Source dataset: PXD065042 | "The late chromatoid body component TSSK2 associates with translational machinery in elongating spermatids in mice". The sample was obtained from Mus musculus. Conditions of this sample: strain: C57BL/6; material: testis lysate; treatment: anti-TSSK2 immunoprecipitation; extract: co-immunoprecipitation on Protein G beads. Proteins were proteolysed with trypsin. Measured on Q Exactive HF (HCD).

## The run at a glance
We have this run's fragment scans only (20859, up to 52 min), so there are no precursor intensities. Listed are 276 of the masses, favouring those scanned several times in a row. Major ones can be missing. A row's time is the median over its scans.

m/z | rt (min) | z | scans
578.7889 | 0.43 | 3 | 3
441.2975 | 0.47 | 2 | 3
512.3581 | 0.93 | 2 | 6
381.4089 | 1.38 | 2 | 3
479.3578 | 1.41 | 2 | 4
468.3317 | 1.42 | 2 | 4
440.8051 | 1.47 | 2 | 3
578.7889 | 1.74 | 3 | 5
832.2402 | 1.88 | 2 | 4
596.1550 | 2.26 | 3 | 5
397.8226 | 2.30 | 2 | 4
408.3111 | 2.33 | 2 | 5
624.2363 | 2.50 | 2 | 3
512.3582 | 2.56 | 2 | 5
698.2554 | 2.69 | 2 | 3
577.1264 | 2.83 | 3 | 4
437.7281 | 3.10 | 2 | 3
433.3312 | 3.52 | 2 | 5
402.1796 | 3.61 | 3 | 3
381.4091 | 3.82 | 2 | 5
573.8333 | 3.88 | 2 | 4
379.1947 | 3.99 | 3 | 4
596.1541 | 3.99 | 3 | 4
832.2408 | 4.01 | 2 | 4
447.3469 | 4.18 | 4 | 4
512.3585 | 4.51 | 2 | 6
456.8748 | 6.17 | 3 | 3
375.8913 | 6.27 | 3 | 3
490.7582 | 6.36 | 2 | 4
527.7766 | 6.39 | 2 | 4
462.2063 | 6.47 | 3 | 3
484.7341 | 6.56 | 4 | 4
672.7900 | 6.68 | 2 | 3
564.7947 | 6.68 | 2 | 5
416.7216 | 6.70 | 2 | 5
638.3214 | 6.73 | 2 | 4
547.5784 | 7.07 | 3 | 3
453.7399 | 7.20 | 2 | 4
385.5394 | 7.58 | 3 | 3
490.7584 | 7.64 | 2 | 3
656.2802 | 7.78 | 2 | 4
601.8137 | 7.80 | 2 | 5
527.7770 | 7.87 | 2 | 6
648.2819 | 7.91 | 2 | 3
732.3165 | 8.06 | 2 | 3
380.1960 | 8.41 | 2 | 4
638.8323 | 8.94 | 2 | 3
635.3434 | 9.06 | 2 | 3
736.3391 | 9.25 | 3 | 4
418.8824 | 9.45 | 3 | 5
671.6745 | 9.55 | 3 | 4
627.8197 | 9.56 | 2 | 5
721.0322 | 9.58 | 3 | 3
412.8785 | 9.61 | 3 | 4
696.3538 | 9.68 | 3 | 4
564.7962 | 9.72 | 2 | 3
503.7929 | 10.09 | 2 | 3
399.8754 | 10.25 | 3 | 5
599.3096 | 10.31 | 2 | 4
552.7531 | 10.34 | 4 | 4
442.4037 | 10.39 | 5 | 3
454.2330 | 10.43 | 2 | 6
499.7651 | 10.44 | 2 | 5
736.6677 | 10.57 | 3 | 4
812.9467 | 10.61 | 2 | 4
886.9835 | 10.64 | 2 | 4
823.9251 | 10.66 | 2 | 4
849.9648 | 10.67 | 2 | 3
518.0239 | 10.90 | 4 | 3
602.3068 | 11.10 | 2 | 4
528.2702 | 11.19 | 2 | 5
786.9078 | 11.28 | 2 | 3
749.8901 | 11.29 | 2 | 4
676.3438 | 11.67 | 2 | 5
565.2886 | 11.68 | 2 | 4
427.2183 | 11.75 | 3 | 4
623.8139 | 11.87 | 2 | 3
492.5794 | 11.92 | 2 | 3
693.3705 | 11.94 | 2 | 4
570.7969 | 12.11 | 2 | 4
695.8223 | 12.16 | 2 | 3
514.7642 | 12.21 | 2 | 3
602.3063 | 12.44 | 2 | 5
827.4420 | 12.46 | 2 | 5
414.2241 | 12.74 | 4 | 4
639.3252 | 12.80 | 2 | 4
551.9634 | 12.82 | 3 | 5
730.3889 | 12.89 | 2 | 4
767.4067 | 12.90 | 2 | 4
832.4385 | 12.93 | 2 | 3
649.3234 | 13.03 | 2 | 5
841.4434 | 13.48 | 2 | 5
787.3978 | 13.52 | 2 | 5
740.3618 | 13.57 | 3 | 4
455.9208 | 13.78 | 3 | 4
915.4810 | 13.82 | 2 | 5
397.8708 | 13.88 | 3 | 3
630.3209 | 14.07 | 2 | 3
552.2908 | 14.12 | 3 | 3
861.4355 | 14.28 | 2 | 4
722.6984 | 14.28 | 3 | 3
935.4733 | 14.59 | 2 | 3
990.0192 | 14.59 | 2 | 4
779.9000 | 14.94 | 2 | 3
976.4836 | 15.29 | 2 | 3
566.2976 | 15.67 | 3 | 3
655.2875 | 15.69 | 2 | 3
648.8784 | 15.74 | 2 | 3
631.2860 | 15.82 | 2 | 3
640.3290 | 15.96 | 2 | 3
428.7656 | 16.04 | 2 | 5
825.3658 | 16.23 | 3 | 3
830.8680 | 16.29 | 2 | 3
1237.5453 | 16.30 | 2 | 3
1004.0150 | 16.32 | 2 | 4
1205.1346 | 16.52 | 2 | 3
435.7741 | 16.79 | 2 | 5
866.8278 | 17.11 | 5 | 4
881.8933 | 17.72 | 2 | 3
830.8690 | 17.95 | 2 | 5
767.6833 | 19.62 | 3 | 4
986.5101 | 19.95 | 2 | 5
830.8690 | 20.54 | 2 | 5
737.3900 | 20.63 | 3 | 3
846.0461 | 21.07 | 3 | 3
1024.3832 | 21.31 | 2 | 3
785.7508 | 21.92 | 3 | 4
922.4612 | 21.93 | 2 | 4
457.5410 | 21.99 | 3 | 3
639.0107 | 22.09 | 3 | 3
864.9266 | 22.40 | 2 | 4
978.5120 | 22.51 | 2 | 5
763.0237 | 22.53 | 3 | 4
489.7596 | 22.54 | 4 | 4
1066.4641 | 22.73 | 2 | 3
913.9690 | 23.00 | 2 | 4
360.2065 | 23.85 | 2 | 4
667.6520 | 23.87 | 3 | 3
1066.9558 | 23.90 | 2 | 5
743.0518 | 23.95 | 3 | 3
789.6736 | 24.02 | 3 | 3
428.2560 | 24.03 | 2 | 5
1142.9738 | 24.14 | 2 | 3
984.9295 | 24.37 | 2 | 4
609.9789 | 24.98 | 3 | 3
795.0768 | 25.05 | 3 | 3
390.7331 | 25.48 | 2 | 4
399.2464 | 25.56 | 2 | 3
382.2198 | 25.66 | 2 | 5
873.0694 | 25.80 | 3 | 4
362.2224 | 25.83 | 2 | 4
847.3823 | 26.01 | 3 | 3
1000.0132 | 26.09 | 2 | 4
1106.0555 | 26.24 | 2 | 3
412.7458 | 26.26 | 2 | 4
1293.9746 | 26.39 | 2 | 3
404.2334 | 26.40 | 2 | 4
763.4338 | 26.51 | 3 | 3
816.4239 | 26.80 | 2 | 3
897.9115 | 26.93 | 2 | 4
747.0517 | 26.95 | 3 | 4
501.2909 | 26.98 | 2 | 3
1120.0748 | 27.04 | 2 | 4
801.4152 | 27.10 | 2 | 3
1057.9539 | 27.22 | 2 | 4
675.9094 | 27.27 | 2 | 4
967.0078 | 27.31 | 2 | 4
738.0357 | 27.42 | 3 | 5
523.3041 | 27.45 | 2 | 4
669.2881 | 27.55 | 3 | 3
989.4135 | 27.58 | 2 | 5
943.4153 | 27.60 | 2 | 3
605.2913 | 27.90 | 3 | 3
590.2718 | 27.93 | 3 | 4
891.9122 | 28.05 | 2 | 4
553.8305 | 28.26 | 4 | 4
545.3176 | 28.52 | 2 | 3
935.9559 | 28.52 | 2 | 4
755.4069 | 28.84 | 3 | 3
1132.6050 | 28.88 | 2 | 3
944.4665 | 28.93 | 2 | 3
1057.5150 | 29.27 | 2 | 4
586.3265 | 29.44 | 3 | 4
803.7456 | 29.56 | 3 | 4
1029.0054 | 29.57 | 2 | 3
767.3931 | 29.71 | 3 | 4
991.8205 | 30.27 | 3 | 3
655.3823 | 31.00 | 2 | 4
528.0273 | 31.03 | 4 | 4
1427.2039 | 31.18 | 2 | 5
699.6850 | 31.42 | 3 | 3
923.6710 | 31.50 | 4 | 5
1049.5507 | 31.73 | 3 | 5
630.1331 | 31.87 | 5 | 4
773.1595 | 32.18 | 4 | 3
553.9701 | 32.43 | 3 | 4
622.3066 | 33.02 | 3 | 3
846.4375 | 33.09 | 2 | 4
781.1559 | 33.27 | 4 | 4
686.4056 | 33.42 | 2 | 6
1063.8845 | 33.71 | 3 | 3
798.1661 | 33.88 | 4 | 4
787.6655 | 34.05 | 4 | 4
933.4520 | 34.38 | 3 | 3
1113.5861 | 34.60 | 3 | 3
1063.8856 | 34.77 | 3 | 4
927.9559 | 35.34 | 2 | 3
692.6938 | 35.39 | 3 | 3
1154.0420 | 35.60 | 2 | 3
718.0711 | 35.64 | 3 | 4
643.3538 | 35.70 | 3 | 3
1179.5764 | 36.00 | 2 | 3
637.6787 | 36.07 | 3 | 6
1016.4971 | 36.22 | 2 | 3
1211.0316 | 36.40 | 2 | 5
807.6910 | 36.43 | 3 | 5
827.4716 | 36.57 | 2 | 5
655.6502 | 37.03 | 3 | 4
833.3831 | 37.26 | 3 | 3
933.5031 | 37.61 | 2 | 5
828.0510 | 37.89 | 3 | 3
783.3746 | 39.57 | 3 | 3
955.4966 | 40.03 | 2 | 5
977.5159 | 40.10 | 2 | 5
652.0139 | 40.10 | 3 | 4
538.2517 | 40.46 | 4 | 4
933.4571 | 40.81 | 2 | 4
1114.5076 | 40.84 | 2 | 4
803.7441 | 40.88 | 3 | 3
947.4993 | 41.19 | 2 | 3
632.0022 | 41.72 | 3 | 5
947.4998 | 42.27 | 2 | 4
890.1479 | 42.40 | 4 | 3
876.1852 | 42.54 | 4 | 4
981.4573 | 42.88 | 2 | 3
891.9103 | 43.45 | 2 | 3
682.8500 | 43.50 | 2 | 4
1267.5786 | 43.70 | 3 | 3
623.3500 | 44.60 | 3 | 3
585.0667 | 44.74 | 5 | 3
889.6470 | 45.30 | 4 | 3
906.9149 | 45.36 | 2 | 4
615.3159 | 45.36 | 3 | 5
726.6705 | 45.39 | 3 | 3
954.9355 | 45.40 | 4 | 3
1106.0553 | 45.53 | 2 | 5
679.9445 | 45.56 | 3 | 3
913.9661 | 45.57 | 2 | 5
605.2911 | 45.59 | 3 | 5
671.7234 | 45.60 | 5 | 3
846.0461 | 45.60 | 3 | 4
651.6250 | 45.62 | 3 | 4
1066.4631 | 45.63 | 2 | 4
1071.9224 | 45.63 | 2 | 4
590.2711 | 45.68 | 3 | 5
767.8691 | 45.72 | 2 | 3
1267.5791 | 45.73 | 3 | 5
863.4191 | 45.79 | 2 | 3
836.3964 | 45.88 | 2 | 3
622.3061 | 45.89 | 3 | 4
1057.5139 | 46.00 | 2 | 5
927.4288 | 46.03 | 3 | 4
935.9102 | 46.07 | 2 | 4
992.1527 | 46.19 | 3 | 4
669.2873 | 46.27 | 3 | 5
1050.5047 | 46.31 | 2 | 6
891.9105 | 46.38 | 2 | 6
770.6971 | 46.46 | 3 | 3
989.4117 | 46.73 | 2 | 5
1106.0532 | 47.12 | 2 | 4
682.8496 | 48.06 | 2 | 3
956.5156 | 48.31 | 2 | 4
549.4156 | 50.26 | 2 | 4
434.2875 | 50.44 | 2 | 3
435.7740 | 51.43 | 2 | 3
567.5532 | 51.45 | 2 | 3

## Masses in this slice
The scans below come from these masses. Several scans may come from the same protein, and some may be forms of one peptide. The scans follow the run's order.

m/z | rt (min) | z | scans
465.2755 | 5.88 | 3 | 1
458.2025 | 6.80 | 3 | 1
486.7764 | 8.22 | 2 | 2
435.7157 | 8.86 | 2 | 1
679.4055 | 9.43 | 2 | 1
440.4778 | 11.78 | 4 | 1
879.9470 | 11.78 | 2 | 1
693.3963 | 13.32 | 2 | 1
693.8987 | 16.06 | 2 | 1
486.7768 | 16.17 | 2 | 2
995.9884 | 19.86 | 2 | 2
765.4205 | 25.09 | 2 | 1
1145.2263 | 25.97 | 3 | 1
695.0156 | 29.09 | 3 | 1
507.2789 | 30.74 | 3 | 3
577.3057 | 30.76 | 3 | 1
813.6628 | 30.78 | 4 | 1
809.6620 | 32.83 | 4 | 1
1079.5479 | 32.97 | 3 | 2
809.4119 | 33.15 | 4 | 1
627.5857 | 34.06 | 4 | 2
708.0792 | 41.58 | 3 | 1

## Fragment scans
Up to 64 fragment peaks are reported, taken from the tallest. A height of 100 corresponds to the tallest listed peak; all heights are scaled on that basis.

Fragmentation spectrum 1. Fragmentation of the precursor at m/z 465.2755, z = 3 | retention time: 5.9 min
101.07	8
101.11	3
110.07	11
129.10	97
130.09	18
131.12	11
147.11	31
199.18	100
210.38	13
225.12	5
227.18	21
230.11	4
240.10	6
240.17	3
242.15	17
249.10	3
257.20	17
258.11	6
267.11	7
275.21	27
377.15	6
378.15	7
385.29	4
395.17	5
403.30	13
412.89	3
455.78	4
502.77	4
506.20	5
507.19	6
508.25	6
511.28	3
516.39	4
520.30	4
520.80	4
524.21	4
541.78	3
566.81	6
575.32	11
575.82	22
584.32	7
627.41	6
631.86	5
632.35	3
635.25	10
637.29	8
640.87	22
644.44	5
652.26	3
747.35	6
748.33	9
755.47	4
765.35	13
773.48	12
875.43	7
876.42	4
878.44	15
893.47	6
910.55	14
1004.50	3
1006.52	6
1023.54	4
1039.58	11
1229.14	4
Fragment assignments: 147.11 y1 +K | 275.21 y2 +K | 403.30 y3 +K | 516.39 y4 +I | 644.44 y5 +Q | 773.48 y6 +E | 910.55 y7 +H | 455.78 y7++ | 1039.58 y8 +E | 520.30 y8++ | 584.32 y9++ +Q | 640.87 y10++ +L | 227.18 b2 +IL | 878.44 b7 | 129.10 y1-H2O | 130.09 y1-NH3 | 257.20 y2-H2O | 385.29 y3-H2O | 627.41 y5-NH3 | 755.47 y6-H2O | 575.32 y9-H2O++ | 575.82 y9-NH3++ | 631.86 y10-H2O++ | 632.35 y10-NH3++ | 199.18 a2 | 230.11 int QE-CO | 240.10 int QE-H2O | 242.15 int LQ | 249.10 int EH-H2O | 258.11 int QE | 267.11 int EH | 377.15 int QEH-H2O | 395.17 int QEH | 508.25 int LQEH | 524.21 int QEHE | 101.07 immonium Q | 101.11 immonium K | 110.07 immonium H | 520.80 y8++ iso1
Sequence: ILQEHEQIKKK
Confidence: very strong
Source protein: Eukaryotic translation initiation factor 3 subunit A (Eif3a, P23116)

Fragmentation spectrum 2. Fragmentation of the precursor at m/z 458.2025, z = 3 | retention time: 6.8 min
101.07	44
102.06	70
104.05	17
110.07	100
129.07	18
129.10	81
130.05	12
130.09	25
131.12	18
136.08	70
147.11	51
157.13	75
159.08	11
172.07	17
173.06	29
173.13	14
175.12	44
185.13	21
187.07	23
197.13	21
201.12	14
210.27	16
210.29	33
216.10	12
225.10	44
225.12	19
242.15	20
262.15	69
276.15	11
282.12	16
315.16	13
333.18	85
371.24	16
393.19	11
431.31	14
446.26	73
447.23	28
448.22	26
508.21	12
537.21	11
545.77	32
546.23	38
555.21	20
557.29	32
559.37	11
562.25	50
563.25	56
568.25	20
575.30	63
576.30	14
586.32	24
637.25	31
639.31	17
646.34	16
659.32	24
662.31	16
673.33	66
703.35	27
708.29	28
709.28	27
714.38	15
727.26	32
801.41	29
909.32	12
Fragment assignments: 147.11 y1 +K | 276.15 y2 +E | 333.18 y3 +G | 446.26 y4 +I | 575.30 y5 +E | 646.34 y6 +A | 703.35 y7 +G | 225.10 b2 +SH | 282.12 b3 +G | 555.21 b6 +SEG | 727.26 b8 +DG | 129.10 y1-H2O | 130.09 y1-NH3 | 315.16 y3-H2O | 557.29 y5-H2O | 537.21 b6-H2O | 102.06 immonium E | 110.07 immonium H
Sequence: SHGSEGDGAEIGEK
Confidence: very strong
Source protein: Cytoplasmic dynein 2 light intermediate chain 1 (Dync2li1, Q8K0T2)

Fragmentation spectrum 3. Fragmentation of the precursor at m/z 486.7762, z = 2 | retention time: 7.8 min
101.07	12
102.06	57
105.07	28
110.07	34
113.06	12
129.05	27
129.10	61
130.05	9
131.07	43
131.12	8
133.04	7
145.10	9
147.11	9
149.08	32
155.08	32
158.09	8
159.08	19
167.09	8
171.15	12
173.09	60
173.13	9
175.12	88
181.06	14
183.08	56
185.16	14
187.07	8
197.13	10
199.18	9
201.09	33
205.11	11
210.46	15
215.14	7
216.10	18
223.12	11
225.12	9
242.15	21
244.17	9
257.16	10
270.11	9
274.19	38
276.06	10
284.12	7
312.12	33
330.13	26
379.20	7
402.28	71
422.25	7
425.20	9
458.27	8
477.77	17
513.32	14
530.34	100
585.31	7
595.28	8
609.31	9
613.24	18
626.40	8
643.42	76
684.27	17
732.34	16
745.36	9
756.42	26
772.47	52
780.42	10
Fragment assignments: 175.12 y1 +R | 274.19 y2 +V | 402.28 y3 +K | 530.34 y4 +Q | 643.42 y5 +L | 772.47 y6 +E | 422.25 y7++ +A | 201.09 b2 +EA | 330.13 b3 +E | 158.09 y1-NH3 | 257.16 y2-NH3 | 513.32 y4-NH3 | 626.40 y5-NH3 | 183.08 b2-H2O | 312.12 b3-H2O | 425.20 b4-H2O | 780.42 b7-H2O | 102.06 a1 | 173.09 a2 | 477.77 parent-H2O++ | 242.15 int LQ | 101.07 immonium Q
Sequence: EAELQKVR
Confidence: very strong
Source protein: Eukaryotic translation initiation factor 3 subunit A (Eif3a, P23116)

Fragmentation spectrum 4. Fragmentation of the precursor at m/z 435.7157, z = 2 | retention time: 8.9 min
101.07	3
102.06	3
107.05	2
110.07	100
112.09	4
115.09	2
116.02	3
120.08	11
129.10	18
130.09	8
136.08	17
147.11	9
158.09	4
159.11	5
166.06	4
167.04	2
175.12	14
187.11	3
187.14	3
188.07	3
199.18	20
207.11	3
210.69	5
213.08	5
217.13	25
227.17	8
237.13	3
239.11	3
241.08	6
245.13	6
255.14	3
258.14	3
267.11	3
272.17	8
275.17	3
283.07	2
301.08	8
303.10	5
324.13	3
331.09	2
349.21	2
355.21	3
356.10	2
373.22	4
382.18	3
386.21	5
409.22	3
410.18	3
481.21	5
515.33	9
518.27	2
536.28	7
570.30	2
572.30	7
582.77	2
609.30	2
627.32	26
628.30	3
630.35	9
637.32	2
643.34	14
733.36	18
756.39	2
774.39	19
Fragment assignments: 175.12 y1 +R | 515.33 y4 +LQV | 630.35 y5 +D | 733.36 y6 +C | 241.08 b2 +HC | 356.10 b3 +D | 158.09 y1-NH3 | 213.08 a2 | 101.07 immonium Q | 110.07 immonium H | 112.09 immonium R-NH3
Sequence: HCDLQVR
Confidence: strong
Source protein: Eukaryotic translation initiation factor 3 subunit A (Eif3a, P23116)

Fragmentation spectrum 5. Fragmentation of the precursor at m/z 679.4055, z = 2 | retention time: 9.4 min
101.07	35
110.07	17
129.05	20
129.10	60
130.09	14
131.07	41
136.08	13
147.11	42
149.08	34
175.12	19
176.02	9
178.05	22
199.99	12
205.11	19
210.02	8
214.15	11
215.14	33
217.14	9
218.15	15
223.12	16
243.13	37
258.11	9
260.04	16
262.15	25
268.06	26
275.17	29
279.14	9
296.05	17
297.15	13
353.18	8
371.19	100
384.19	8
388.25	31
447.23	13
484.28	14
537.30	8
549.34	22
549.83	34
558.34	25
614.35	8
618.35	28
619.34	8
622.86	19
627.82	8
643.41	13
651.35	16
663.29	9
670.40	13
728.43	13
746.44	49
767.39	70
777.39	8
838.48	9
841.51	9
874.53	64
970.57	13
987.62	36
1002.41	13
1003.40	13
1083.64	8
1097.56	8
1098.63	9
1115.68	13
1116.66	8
Fragment assignments: 147.11 y1 +K | 218.15 y2 +A | 275.17 y3 +G | 388.25 y4 +L | 618.35 y6 +TE | 746.44 y7 +K | 874.53 y8 +K | 987.62 y9 +I | 1115.68 y10 +Q | 558.34 y10++ | 622.86 y11++ +E | 243.13 b2 +LE | 371.19 b3 +Q | 484.28 b4 +I | 841.51 b7 +KKT | 1083.64 b9 +EL | 129.10 y1-H2O | 130.09 y1-NH3 | 728.43 y7-H2O | 549.34 y10-H2O++ | 549.83 y10-NH3++ | 614.35 y11-NH3++ | 353.18 b3-H2O | 215.14 a2 | 670.40 parent-H2O++ | 258.11 int EQ | 101.07 immonium Q
Sequence: LEQIKKTELGAK
Confidence: very strong
Source protein: Eukaryotic translation initiation factor 3 subunit A (Eif3a, P23116)

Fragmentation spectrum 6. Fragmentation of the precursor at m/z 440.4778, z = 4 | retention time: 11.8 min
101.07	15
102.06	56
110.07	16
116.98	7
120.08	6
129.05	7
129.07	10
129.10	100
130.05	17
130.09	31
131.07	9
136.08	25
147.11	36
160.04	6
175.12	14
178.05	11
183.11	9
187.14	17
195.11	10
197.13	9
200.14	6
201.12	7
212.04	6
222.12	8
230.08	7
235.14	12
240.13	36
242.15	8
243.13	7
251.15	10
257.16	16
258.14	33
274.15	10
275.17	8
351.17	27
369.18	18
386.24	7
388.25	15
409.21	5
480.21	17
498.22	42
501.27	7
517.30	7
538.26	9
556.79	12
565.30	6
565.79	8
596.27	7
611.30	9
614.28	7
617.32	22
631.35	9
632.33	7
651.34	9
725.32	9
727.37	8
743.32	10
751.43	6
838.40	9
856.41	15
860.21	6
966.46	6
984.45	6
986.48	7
Fragment assignments: 147.11 y1 +K | 275.17 y2 +Q | 388.25 y3 +L | 517.30 y4 +E | 501.27 y8++ | 565.79 y9++ +E | 258.14 b2 +EK | 538.26 b13+++ | 129.10 y1-H2O | 130.09 y1-NH3 | 257.16 y2-H2O | 556.79 y9-H2O++ | 240.13 b2-H2O | 369.18 b3-H2O | 498.22 b4-H2O | 611.30 b5-H2O | 102.06 a1 | 101.07 immonium Q
Sequence: EKEELEQREAELQK
Confidence: very strong
Source protein: Eukaryotic translation initiation factor 3 subunit A (Eif3a, P23116)

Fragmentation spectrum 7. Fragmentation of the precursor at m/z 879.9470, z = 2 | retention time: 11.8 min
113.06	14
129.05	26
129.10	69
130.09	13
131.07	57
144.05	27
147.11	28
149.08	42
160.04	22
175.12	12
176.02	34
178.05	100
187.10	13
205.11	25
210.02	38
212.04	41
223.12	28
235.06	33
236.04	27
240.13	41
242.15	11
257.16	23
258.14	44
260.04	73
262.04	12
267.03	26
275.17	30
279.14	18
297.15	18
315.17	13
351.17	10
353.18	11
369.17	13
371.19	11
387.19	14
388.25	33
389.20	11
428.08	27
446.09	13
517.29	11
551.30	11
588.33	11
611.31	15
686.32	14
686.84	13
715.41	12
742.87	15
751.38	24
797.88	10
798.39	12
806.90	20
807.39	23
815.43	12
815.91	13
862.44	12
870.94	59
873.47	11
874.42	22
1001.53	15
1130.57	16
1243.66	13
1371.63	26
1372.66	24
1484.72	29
Same neutral mass as scan 6, at another charge and at about the same time. Recurring here: scan 6's b2, y1, y2, y3 and y4.
Fragment assignments: 147.11 y1 +K | 275.17 y2 +Q | 388.25 y3 +L | 517.29 y4 +E | 588.33 y5 +A | 873.47 y7 +RE | 1001.53 y8 +Q | 1130.57 y9 +E | 1243.66 y10 +L | 751.38 y12++ +EE | 815.43 y13++ +K | 258.14 b2 +EK | 387.19 b3 +E | 1371.63 b11 | 686.32 b11++ | 1484.72 b12 +L | 742.87 b12++ | 806.90 b13++ +Q | 129.10 y1-H2O | 130.09 y1-NH3 | 257.16 y2-H2O | 240.13 b2-H2O | 369.17 b3-H2O | 611.31 b5-H2O | 797.88 b13-H2O++ | 870.94 parent-H2O++ | 807.39 b13++ iso1
Sequence: EKEELEQREAELQK
Confidence: very strong
Source protein: Eukaryotic translation initiation factor 3 subunit A (Eif3a, P23116)

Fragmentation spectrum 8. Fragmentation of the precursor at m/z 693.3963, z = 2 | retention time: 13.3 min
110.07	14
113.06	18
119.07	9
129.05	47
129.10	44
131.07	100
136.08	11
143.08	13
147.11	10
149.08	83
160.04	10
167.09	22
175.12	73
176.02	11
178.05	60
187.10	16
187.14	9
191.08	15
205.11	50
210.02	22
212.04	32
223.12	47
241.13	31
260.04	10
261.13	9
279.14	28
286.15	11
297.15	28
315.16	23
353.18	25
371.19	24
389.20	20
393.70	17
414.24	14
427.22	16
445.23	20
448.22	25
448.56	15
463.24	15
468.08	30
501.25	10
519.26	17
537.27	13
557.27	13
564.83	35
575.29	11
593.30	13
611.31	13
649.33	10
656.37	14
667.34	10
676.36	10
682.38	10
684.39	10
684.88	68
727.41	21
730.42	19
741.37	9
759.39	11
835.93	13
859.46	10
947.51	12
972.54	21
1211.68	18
Fragment assignments: 175.12 y1 +R | 730.42 y6 | 859.46 y7 +E | 972.54 y8 +L | 564.83 y9++ +R | 414.24 b3 +KER | 656.37 b5 +LE | 1211.68 b10 | 286.15 y2-NH3 | 684.39 parent-H2O++ | 684.88 parent-NH3++
Sequence: KERLESLNIQR
Confidence: very strong
Source protein: Eukaryotic translation initiation factor 3 subunit A (Eif3a, P23116)

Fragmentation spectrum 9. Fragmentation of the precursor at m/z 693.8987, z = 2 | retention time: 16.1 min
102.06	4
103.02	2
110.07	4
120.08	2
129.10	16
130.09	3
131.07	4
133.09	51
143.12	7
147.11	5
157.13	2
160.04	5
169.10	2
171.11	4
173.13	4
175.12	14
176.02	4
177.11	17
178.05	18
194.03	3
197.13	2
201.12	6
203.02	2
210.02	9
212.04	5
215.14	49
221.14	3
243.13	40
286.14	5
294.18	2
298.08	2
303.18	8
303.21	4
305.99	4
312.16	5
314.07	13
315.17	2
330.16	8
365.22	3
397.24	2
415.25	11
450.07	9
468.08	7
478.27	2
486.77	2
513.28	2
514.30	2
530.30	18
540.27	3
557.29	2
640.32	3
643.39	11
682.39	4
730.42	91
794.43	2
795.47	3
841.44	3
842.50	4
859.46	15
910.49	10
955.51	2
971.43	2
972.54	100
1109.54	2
Fragment assignments: 175.12 y1 +R | 303.18 y2 +Q | 530.30 y4 +NI | 643.39 y5 +L | 730.42 y6 +S | 859.46 y7 +E | 972.54 y8 +L | 486.77 y8++ | 513.28 y4-NH3 | 955.51 y8-NH3 | 173.13 int SL-CO | 201.12 int SL | 215.14 int LE-CO | 243.13 int LE | 312.16 int LES-H2O | 315.17 int SLN | 330.16 int LES | 102.06 immonium E
Sequence: KERLESLNIQR picked at isotope +1
Confidence: very strong
Source protein: Eukaryotic translation initiation factor 3 subunit A (Eif3a, P23116)

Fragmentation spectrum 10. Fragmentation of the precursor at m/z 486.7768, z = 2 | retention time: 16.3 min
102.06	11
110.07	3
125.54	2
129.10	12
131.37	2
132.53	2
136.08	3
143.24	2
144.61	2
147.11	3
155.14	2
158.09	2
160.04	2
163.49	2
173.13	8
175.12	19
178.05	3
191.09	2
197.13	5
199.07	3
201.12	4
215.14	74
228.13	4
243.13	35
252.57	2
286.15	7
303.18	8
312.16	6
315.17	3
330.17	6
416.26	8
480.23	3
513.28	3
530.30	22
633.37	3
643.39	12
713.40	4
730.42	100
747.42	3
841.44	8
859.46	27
Relative to scan 8, this peptide measures about 413.24 Da lighter. The peaks in common include that scan's y1, y6 and y7. Moved by the same mass: scan 8's b5 to 243.13 (b2 here).
Fragment assignments: 175.12 y1 +R | 303.18 y2 +Q | 416.26 y3 +I | 530.30 y4 +N | 643.39 y5 +L | 730.42 y6 +S | 859.46 y7 +E | 243.13 b2 +LE | 330.17 b3 +S | 158.09 y1-NH3 | 286.15 y2-NH3 | 513.28 y4-NH3 | 713.40 y6-NH3 | 841.44 y7-H2O | 312.16 b3-H2O | 215.14 a2 | 173.13 int SL-CO | 201.12 int SL | 228.13 int LN | 315.17 int SLN | 102.06 immonium E
Sequence: LESLNIQR
Confidence: very strong
Source protein: Eukaryotic translation initiation factor 3 subunit A (Eif3a, P23116)

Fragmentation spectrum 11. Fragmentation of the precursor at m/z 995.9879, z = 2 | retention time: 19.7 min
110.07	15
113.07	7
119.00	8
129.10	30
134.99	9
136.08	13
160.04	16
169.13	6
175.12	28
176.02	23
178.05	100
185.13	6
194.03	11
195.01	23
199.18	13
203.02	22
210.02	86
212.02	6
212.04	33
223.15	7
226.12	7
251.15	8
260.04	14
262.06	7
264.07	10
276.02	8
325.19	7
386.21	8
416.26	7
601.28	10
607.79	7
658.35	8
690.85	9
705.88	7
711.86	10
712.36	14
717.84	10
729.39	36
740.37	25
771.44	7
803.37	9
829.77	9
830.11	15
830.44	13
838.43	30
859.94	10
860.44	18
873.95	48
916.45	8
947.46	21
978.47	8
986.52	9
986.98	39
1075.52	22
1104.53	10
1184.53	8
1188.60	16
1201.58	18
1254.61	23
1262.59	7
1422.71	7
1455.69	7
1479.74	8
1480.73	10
Fragment assignments: 175.12 y1 +R | 416.26 y3 +QI | 729.39 y6 +PSE | 860.44 y7 +M | 947.46 y8 +S | 1075.52 y9 +Q | 1188.60 y10 +L | 1422.71 y12 +PH | 711.86 y12++ | 1479.74 y13 +G | 740.37 y13++ | 838.43 y15++ +PV | 873.95 y16++ +A | 803.37 b8 | 916.45 b9 +L | 1262.59 b12 +QSM | 712.36 y6-NH3 | 986.98 parent-H2O++ | 325.19 int APVG | 110.07 immonium H
Sequence: EDAPVGPHLQSMPSEQIR
Confidence: very strong
Source protein: Eukaryotic translation initiation factor 3 subunit A (Eif3a, P23116)

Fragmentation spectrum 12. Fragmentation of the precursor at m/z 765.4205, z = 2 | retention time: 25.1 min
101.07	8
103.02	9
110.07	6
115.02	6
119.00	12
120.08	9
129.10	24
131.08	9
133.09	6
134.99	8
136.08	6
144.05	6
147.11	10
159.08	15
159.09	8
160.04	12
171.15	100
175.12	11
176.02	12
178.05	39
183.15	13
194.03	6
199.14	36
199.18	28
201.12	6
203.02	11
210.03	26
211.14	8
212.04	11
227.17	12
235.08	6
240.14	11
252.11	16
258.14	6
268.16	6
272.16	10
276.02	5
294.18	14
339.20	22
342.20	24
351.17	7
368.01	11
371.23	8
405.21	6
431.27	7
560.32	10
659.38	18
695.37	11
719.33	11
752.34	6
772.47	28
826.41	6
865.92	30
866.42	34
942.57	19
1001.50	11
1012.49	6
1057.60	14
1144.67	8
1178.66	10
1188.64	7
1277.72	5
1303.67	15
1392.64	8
Fragment assignments: 175.12 y1 +R | 431.27 y3 +KQ | 560.32 y4 +E | 659.38 y5 +V | 772.47 y6 +I | 942.57 y8 +GI | 1057.60 y9 +D | 1188.64 y10 +M | 1303.67 y11 +D | 227.17 b2 +LL | 342.20 b3 +D | 199.18 a2 | 101.07 immonium Q
Sequence: LLDMDGIIVEKQR
Confidence: very strong
Source protein: Eukaryotic translation initiation factor 3 subunit A (Eif3a, P23116)

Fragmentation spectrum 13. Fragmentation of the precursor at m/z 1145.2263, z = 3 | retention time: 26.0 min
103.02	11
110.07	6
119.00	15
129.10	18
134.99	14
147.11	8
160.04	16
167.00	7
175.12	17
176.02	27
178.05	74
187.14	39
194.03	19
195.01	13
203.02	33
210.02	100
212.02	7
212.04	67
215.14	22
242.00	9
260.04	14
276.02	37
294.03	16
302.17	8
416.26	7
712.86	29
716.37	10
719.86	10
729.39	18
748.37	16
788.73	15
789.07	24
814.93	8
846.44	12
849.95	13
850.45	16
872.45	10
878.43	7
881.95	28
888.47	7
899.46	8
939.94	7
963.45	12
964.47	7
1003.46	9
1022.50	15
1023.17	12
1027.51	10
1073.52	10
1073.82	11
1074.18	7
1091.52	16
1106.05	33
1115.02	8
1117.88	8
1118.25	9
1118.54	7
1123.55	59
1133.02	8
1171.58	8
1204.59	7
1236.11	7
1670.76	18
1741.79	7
Fragment assignments: 175.12 y1 +R | 416.26 y3 +QI | 729.39 y6 +PSE | 963.45 y8 +SM(+15.99) | 1091.52 y9 +Q | 1204.59 y10 +L | 719.86 y12++ +PH | 748.37 y13++ +G | 846.44 y15++ +PV | 881.95 y16++ +A | 215.14 b2 +TL | 302.17 b3 +S | 1670.76 b15 | 1741.79 b16 +A | 1115.02 b21++ | 1171.58 b22++ +L | 899.46 y8-CH4SO | 1073.52 y9-H2O | 716.37 y13-CH4SO++ | 849.95 y16-CH4SO++ | 1123.55 y20-H2O++ | 187.14 a2 | 110.07 immonium H | 850.45 y16-CH4SO++ iso1
Sequence: TLSFGSDLNYATREDAPVGPHLQSM(+15.99)PSEQIR picked at isotope +1
Confidence: strong
Source protein: Eukaryotic translation initiation factor 3 subunit A (Eif3a, P23116)

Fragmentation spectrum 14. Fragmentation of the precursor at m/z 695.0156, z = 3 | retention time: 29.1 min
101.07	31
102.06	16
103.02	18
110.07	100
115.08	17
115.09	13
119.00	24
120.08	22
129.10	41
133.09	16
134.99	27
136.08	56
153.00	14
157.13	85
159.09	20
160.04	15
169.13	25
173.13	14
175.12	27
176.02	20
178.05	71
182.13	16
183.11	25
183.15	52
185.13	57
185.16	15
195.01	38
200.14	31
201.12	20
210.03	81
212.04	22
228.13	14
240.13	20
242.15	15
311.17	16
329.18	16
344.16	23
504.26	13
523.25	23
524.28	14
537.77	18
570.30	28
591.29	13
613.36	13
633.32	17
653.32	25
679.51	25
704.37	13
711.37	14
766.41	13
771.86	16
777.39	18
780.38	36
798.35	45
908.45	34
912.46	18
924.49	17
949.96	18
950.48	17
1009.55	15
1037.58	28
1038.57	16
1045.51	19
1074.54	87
Fragment assignments: 344.16 y3 +HST | 771.86 y14++ | 949.96 y18++ | 185.13 b2 +LA | 242.15 b3 +G | 329.18 b4 +S | 102.06 y1-H2O | 311.17 b4-H2O | 711.37 b14-H2O++ | 157.13 a2 | 228.13 int VAG | 101.07 immonium Q | 110.07 immonium H | 136.08 immonium Y
Sequence: LAGSLVAGLEHYDLQATHST
Confidence: moderate
Runners-up: GSHMGTVQPIPC(+57.02)LLSMPTR picked at isotope +1 (very weak)
Source protein: Gametogenetin (Ggn, Q80WJ1), if the peptide is right

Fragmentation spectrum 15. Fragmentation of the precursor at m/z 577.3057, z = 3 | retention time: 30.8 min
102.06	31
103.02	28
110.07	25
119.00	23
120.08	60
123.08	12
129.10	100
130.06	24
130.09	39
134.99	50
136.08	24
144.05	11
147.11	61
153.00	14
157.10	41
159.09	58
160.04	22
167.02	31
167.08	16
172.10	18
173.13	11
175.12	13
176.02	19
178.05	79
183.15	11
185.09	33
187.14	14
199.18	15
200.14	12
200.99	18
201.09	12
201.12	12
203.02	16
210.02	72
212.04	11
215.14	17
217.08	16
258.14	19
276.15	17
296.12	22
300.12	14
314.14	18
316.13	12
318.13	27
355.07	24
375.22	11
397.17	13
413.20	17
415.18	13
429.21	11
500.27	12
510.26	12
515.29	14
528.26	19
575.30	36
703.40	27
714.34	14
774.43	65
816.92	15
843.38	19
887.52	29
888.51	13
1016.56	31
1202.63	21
Fragment assignments: 147.11 y1 +K | 276.15 y2 +E | 375.22 y3 +V | 575.30 y5 +AE | 703.40 y6 +K | 774.43 y7 +A | 887.52 y8 +I | 1016.56 y9 +E | 1202.63 y10 +W | 816.92 y14++ | 185.09 b2 +PS | 314.14 b3 +E | 415.18 b4 +T | 528.26 b5 +L | 714.34 b6 +W | 843.38 b7 +E | 129.10 y1-H2O | 130.09 y1-NH3 | 258.14 y2-H2O | 500.27 y9-NH3++ | 167.08 b2-H2O | 296.12 b3-H2O | 397.17 b4-H2O | 510.26 b5-H2O | 157.10 a2 | 187.14 int TL-CO | 200.14 int AK | 201.09 int AE | 215.14 int TL | 217.08 int SE | 300.12 int SET-H2O | 316.13 int WE | 318.13 int SET | 429.21 int LWE | 102.06 immonium E | 159.09 immonium W
Sequence: PSETLWEIAKAEVEK
Confidence: very strong
Source protein: Cytoplasmic dynein 2 light intermediate chain 1 (Dync2li1, Q8K0T2)

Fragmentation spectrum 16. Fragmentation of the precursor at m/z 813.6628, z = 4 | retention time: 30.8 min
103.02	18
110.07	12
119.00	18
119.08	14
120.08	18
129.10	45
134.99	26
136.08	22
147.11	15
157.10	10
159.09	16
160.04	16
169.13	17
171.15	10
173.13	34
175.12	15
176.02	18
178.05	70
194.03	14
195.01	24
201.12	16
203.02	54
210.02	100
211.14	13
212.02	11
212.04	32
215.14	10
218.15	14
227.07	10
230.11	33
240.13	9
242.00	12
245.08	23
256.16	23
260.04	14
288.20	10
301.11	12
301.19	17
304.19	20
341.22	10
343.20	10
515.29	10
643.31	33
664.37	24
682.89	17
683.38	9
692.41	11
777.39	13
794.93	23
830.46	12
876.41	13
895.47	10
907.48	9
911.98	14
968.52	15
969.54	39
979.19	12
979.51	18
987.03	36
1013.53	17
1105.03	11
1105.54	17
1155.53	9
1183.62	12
Fragment assignments: 147.11 y1 +K | 218.15 y2 +A | 907.48 y9 | 830.46 y15++ | 987.03 y18++ +PSE | 245.08 b2 +ED | 129.10 y1-H2O | 201.12 y2-NH3 | 227.07 b2-H2O | 110.07 immonium H
Sequence: EDAPVGPHLQSM(+15.99)PSEQIRNQLTAMSSVLAK picked at isotope +1
Confidence: weak
Source protein: Eukaryotic translation initiation factor 3 subunit A (Eif3a, P23116), if the peptide is right

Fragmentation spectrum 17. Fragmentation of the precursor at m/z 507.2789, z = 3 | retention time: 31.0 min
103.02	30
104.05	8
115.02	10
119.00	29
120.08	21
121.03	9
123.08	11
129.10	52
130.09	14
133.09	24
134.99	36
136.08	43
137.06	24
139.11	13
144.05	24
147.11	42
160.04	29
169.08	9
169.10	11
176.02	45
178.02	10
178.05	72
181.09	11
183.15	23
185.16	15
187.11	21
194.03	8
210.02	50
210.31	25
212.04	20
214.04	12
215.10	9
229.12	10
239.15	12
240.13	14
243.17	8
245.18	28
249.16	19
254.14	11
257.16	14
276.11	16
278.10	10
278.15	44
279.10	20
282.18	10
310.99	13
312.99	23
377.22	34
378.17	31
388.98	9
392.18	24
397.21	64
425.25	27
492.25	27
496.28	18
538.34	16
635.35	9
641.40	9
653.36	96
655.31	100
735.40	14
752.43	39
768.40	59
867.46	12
Fragment assignments: 147.11 y1 +K | 278.15 y2 +M | 377.22 y3 +V | 492.25 y4 +D | 655.31 y5 +Y | 768.40 y6 +L | 867.46 y7 +V | 257.16 b2 +KQ | 425.25 b4 +PA | 538.34 b5 +L | 653.36 b6 +D | 752.43 b7 +V | 129.10 y1-H2O | 130.09 y1-NH3 | 239.15 b2-H2O | 240.13 b2-NH3 | 120.08 b2-H2O++ | 169.10 b3-NH3++ | 635.35 b6-H2O | 735.40 b7-NH3 | 187.11 int DV-CO | 215.10 int DV | 229.12 int LD | 279.10 int YD | 282.18 int PAL | 378.17 int YDV | 392.18 int LYD | 397.21 int PALD | 496.28 int PALDV | 104.05 immonium M | 136.08 immonium Y
Sequence: KQPALDVLYDVMK
Confidence: very strong
Source protein: Eukaryotic translation initiation factor 3 subunit A (Eif3a, P23116)

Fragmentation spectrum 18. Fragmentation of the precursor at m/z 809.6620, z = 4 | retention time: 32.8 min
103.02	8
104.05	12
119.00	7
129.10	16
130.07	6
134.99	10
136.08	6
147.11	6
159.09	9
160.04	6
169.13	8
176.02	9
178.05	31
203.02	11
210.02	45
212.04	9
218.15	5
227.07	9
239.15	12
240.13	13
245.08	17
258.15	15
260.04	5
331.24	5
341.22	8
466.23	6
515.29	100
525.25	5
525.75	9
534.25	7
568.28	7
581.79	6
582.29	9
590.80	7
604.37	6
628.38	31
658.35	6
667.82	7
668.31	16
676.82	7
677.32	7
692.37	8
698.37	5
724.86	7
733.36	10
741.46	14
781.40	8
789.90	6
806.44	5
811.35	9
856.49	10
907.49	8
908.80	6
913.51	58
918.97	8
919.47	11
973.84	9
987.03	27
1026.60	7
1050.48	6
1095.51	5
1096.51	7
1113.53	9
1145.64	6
Fragment assignments: 147.11 y1 +K | 218.15 y2 +A | 331.24 y3 +L | 604.37 y6 +SSV | 806.44 y8 +AM | 907.49 y9 +T | 987.03 y18++ | 658.35 y18+++ | 973.84 y27+++ | 245.08 b2 +ED | 129.10 y1-H2O | 227.07 b2-H2O | 1113.53 b11-H2O | 104.05 immonium M
Sequence: EDAPVGPHLQSMPSEQIRNQLTAMSSVLAK picked at isotope +1
Confidence: strong
Source protein: Eukaryotic translation initiation factor 3 subunit A (Eif3a, P23116)

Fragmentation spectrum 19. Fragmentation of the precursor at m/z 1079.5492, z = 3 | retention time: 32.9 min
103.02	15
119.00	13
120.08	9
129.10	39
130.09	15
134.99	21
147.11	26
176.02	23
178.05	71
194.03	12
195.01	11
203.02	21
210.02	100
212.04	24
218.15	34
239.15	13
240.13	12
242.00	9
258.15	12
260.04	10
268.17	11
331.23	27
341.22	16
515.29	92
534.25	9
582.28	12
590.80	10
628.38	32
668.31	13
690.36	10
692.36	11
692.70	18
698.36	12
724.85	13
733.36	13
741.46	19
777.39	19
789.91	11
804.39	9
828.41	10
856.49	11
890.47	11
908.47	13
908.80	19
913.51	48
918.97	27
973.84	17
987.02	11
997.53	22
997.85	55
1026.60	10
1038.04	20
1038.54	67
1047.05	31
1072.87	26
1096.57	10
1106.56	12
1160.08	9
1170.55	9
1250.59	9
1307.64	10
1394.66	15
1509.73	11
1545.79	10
Fragment assignments: 147.11 y1 +K | 218.15 y2 +A | 331.23 y3 +L | 987.02 y18++ | 1160.08 y21++ +QSM | 973.84 y27+++ | 129.10 y1-H2O | 130.09 y1-NH3 | 890.47 y9-NH3 | 1307.64 b24-NH3++ | 1394.66 b26-NH3++ | 1072.87 parent-H2O+++
Sequence: EDAPVGPHLQSMPSEQIRNQLTAMSSVLAK picked at isotope +2
Confidence: weak
Source protein: Eukaryotic translation initiation factor 3 subunit A (Eif3a, P23116), if the peptide is right

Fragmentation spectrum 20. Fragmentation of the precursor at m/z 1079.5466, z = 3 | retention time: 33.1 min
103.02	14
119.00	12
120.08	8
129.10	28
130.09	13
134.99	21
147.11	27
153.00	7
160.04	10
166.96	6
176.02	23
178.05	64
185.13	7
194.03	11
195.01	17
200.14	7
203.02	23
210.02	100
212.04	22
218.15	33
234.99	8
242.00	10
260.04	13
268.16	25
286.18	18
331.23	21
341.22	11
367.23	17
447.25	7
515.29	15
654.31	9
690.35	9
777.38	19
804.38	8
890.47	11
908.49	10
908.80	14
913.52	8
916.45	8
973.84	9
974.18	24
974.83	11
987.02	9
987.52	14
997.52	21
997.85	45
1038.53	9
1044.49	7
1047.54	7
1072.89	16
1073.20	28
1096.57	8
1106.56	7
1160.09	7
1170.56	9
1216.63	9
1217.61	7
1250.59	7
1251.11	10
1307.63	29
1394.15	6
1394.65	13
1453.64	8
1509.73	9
Fragment assignments: 147.11 y1 +K | 218.15 y2 +A | 331.23 y3 +L | 987.02 y18++ | 1160.09 y21++ +QSM | 1216.63 y22++ +L | 973.84 y27+++ | 997.52 y28+++ +A | 916.45 b9 | 1044.49 b10 +Q | 1250.59 b23++ | 129.10 y1-H2O | 130.09 y1-NH3 | 200.14 y2-H2O | 890.47 y9-NH3 | 1307.63 b24-NH3++ | 1394.15 b26-H2O++ | 1394.65 b26-NH3++ | 1072.89 parent-H2O+++ | 1073.20 parent-NH3+++ | 268.16 int APV | 286.18 int LTA | 974.18 y27+++ iso1 | 987.52 y18++ iso1 | 997.85 y28+++ iso1
Sequence: EDAPVGPHLQSMPSEQIRNQLTAMSSVLAK picked at isotope +2
Confidence: weak
Source protein: Eukaryotic translation initiation factor 3 subunit A (Eif3a, P23116), if the peptide is right

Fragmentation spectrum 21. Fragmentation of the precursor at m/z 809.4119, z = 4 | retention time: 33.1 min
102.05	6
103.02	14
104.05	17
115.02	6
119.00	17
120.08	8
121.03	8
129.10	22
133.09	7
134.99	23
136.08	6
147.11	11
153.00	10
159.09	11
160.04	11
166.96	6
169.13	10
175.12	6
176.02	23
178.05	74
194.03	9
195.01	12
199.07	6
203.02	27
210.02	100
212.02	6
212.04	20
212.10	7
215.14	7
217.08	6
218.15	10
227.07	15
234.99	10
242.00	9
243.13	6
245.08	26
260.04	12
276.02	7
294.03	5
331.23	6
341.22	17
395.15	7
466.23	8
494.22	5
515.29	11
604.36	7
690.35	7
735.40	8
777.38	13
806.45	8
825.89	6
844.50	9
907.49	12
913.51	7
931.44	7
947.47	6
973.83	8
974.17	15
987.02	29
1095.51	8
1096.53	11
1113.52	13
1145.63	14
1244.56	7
Fragment assignments: 147.11 y1 +K | 218.15 y2 +A | 331.23 y3 +L | 604.36 y6 +SSV | 735.40 y7 +M | 806.45 y8 +A | 907.49 y9 +T | 987.02 y18++ | 245.08 b2 +ED | 129.10 y1-H2O | 227.07 b2-H2O | 395.15 b4-H2O | 494.22 b5-H2O | 1113.52 b11-H2O | 1244.56 b12-H2O | 102.05 a1 | 217.08 a2 | 104.05 immonium M
Sequence: EDAPVGPHLQSMPSEQIRNQLTAMSSVLAK
Confidence: strong
Source protein: Eukaryotic translation initiation factor 3 subunit A (Eif3a, P23116)

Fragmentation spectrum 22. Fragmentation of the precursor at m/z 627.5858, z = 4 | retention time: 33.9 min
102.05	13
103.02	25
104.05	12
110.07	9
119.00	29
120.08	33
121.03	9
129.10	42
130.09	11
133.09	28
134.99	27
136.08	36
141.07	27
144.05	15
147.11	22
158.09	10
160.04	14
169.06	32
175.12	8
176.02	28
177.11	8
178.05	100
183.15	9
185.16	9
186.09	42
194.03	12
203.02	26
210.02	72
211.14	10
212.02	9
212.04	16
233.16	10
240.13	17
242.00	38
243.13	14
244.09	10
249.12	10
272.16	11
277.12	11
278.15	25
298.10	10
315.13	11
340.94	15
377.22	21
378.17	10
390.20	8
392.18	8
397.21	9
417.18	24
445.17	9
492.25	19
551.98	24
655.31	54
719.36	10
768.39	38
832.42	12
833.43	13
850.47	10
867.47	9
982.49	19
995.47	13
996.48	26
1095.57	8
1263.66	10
Against scan 17, the neutral mass is about 987.50 Da heavier. The peaks in common include scan 17's y1, y2, y3, y4, y5, y6 and y7.
Fragment assignments: 147.11 y1 +K | 278.15 y2 +M | 377.22 y3 +V | 492.25 y4 +D | 655.31 y5 +Y | 768.39 y6 +L | 867.47 y7 +V | 982.49 y8 +D | 1095.57 y9 +L | 1263.66 y11 +PA | 186.09 b2 +AN | 315.13 b3 +E | 129.10 y1-H2O | 130.09 y1-NH3 | 169.06 b2-NH3 | 298.10 b3-NH3 | 445.17 b4-NH3 | 158.09 a2 | 378.17 int YDV | 390.20 int EFL | 392.18 int LYD | 397.21 int PALD | 102.05 immonium E | 104.05 immonium M | 120.08 immonium F | 136.08 immonium Y
Sequence: ANEFLEVGKKQPALDVLYDVMK
Confidence: very strong
Source protein: Eukaryotic translation initiation factor 3 subunit A (Eif3a, P23116)

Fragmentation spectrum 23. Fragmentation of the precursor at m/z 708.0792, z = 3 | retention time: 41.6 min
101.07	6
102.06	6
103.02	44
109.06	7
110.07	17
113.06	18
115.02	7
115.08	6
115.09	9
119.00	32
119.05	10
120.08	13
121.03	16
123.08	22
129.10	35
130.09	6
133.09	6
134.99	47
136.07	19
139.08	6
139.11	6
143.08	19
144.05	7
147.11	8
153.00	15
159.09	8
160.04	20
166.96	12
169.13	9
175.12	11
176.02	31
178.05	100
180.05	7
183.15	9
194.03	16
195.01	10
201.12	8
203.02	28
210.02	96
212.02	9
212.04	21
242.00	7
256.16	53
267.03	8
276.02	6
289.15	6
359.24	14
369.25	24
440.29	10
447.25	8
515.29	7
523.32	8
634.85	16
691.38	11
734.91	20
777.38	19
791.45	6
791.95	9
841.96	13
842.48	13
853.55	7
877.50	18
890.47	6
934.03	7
Fragment assignments: 175.12 y1 +R | 359.24 y3 +IA | 634.85 y11++ | 691.38 y12++ +I | 734.91 y13++ +S | 791.45 y14++ +L | 841.96 y15++ +T | 877.50 y16++ +A | 934.03 y17++ +L | 143.08 b1 +(+43.01)-V | 256.16 b2 +L | 369.25 b3 +L | 440.29 b4 +A | 523.32 b5-H2O | 115.09 a1 | 102.06 immonium E | 791.95 y14++ iso1
Sequence: (+43.01)-VLLATLSIPITPERTDIAR
Confidence: moderate
Source protein: Eukaryotic translation initiation factor 3 subunit A (Eif3a, P23116), if the peptide is right

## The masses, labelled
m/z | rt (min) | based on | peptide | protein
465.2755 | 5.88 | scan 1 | ILQEHEQIKKK | Eif3a
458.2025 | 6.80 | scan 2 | SHGSEGDGAEIGEK | Dync2li1
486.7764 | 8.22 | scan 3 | EAELQKVR | Eif3a
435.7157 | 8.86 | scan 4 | HCDLQVR | Eif3a
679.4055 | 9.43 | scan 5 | LEQIKKTELGAK | Eif3a
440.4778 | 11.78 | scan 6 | EKEELEQREAELQK | Eif3a
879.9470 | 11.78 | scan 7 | EKEELEQREAELQK | Eif3a
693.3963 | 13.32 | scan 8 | KERLESLNIQR | Eif3a
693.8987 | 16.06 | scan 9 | KERLESLNIQR picked at isotope +1 | Eif3a
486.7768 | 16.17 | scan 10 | LESLNIQR | Eif3a
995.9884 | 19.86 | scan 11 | EDAPVGPHLQSMPSEQIR | Eif3a
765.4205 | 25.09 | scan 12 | LLDMDGIIVEKQR | Eif3a
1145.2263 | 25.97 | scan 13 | TLSFGSDLNYATREDAPVGPHLQSM(+15.99)PSEQIR picked at isotope +1 | Eif3a
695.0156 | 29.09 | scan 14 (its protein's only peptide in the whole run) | LAGSLVAGLEHYDLQATHST (uncertain) | Ggn, if the peptide is right (rests on one peptide)
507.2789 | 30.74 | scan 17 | KQPALDVLYDVMK | Eif3a
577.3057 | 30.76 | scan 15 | PSETLWEIAKAEVEK | Dync2li1
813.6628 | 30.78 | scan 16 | EDAPVGPHLQSM(+15.99)PSEQIRNQLTAMSSVLAK picked at isotope +1 (uncertain) | Eif3a, if the peptide is right
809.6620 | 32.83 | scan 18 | EDAPVGPHLQSMPSEQIRNQLTAMSSVLAK picked at isotope +1 | Eif3a
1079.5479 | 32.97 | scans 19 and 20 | EDAPVGPHLQSMPSEQIRNQLTAMSSVLAK picked at isotope +2 (uncertain) | Eif3a, if the peptide is right
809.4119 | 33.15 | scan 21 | EDAPVGPHLQSMPSEQIRNQLTAMSSVLAK | Eif3a
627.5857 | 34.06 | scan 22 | ANEFLEVGKKQPALDVLYDVMK | Eif3a
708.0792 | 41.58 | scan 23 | (+43.01)-VLLATLSIPITPERTDIAR (uncertain) | Eif3a, if the peptide is right

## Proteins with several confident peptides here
- Scans 1, 3, 4, 5, 6, 7, 8, 9, 10, 11, 12, 13, 17, 18, 21 and 22: 13 peptides of Eukaryotic translation initiation factor 3 subunit A (Eif3a, P23116). These scans cover residues 15-36, 341-353, 477-483, 490-532, 579-605, 624-634 and 640-651 of its 1344 residues. Scans 16, 19, 20 and 23 may belong here too.
- Scans 2 and 15: 2 peptides of Cytoplasmic dynein 2 light intermediate chain 1 (Dync2li1, Q8K0T2). These scans cover residues 2-16 and 19-32 of its 351 residues.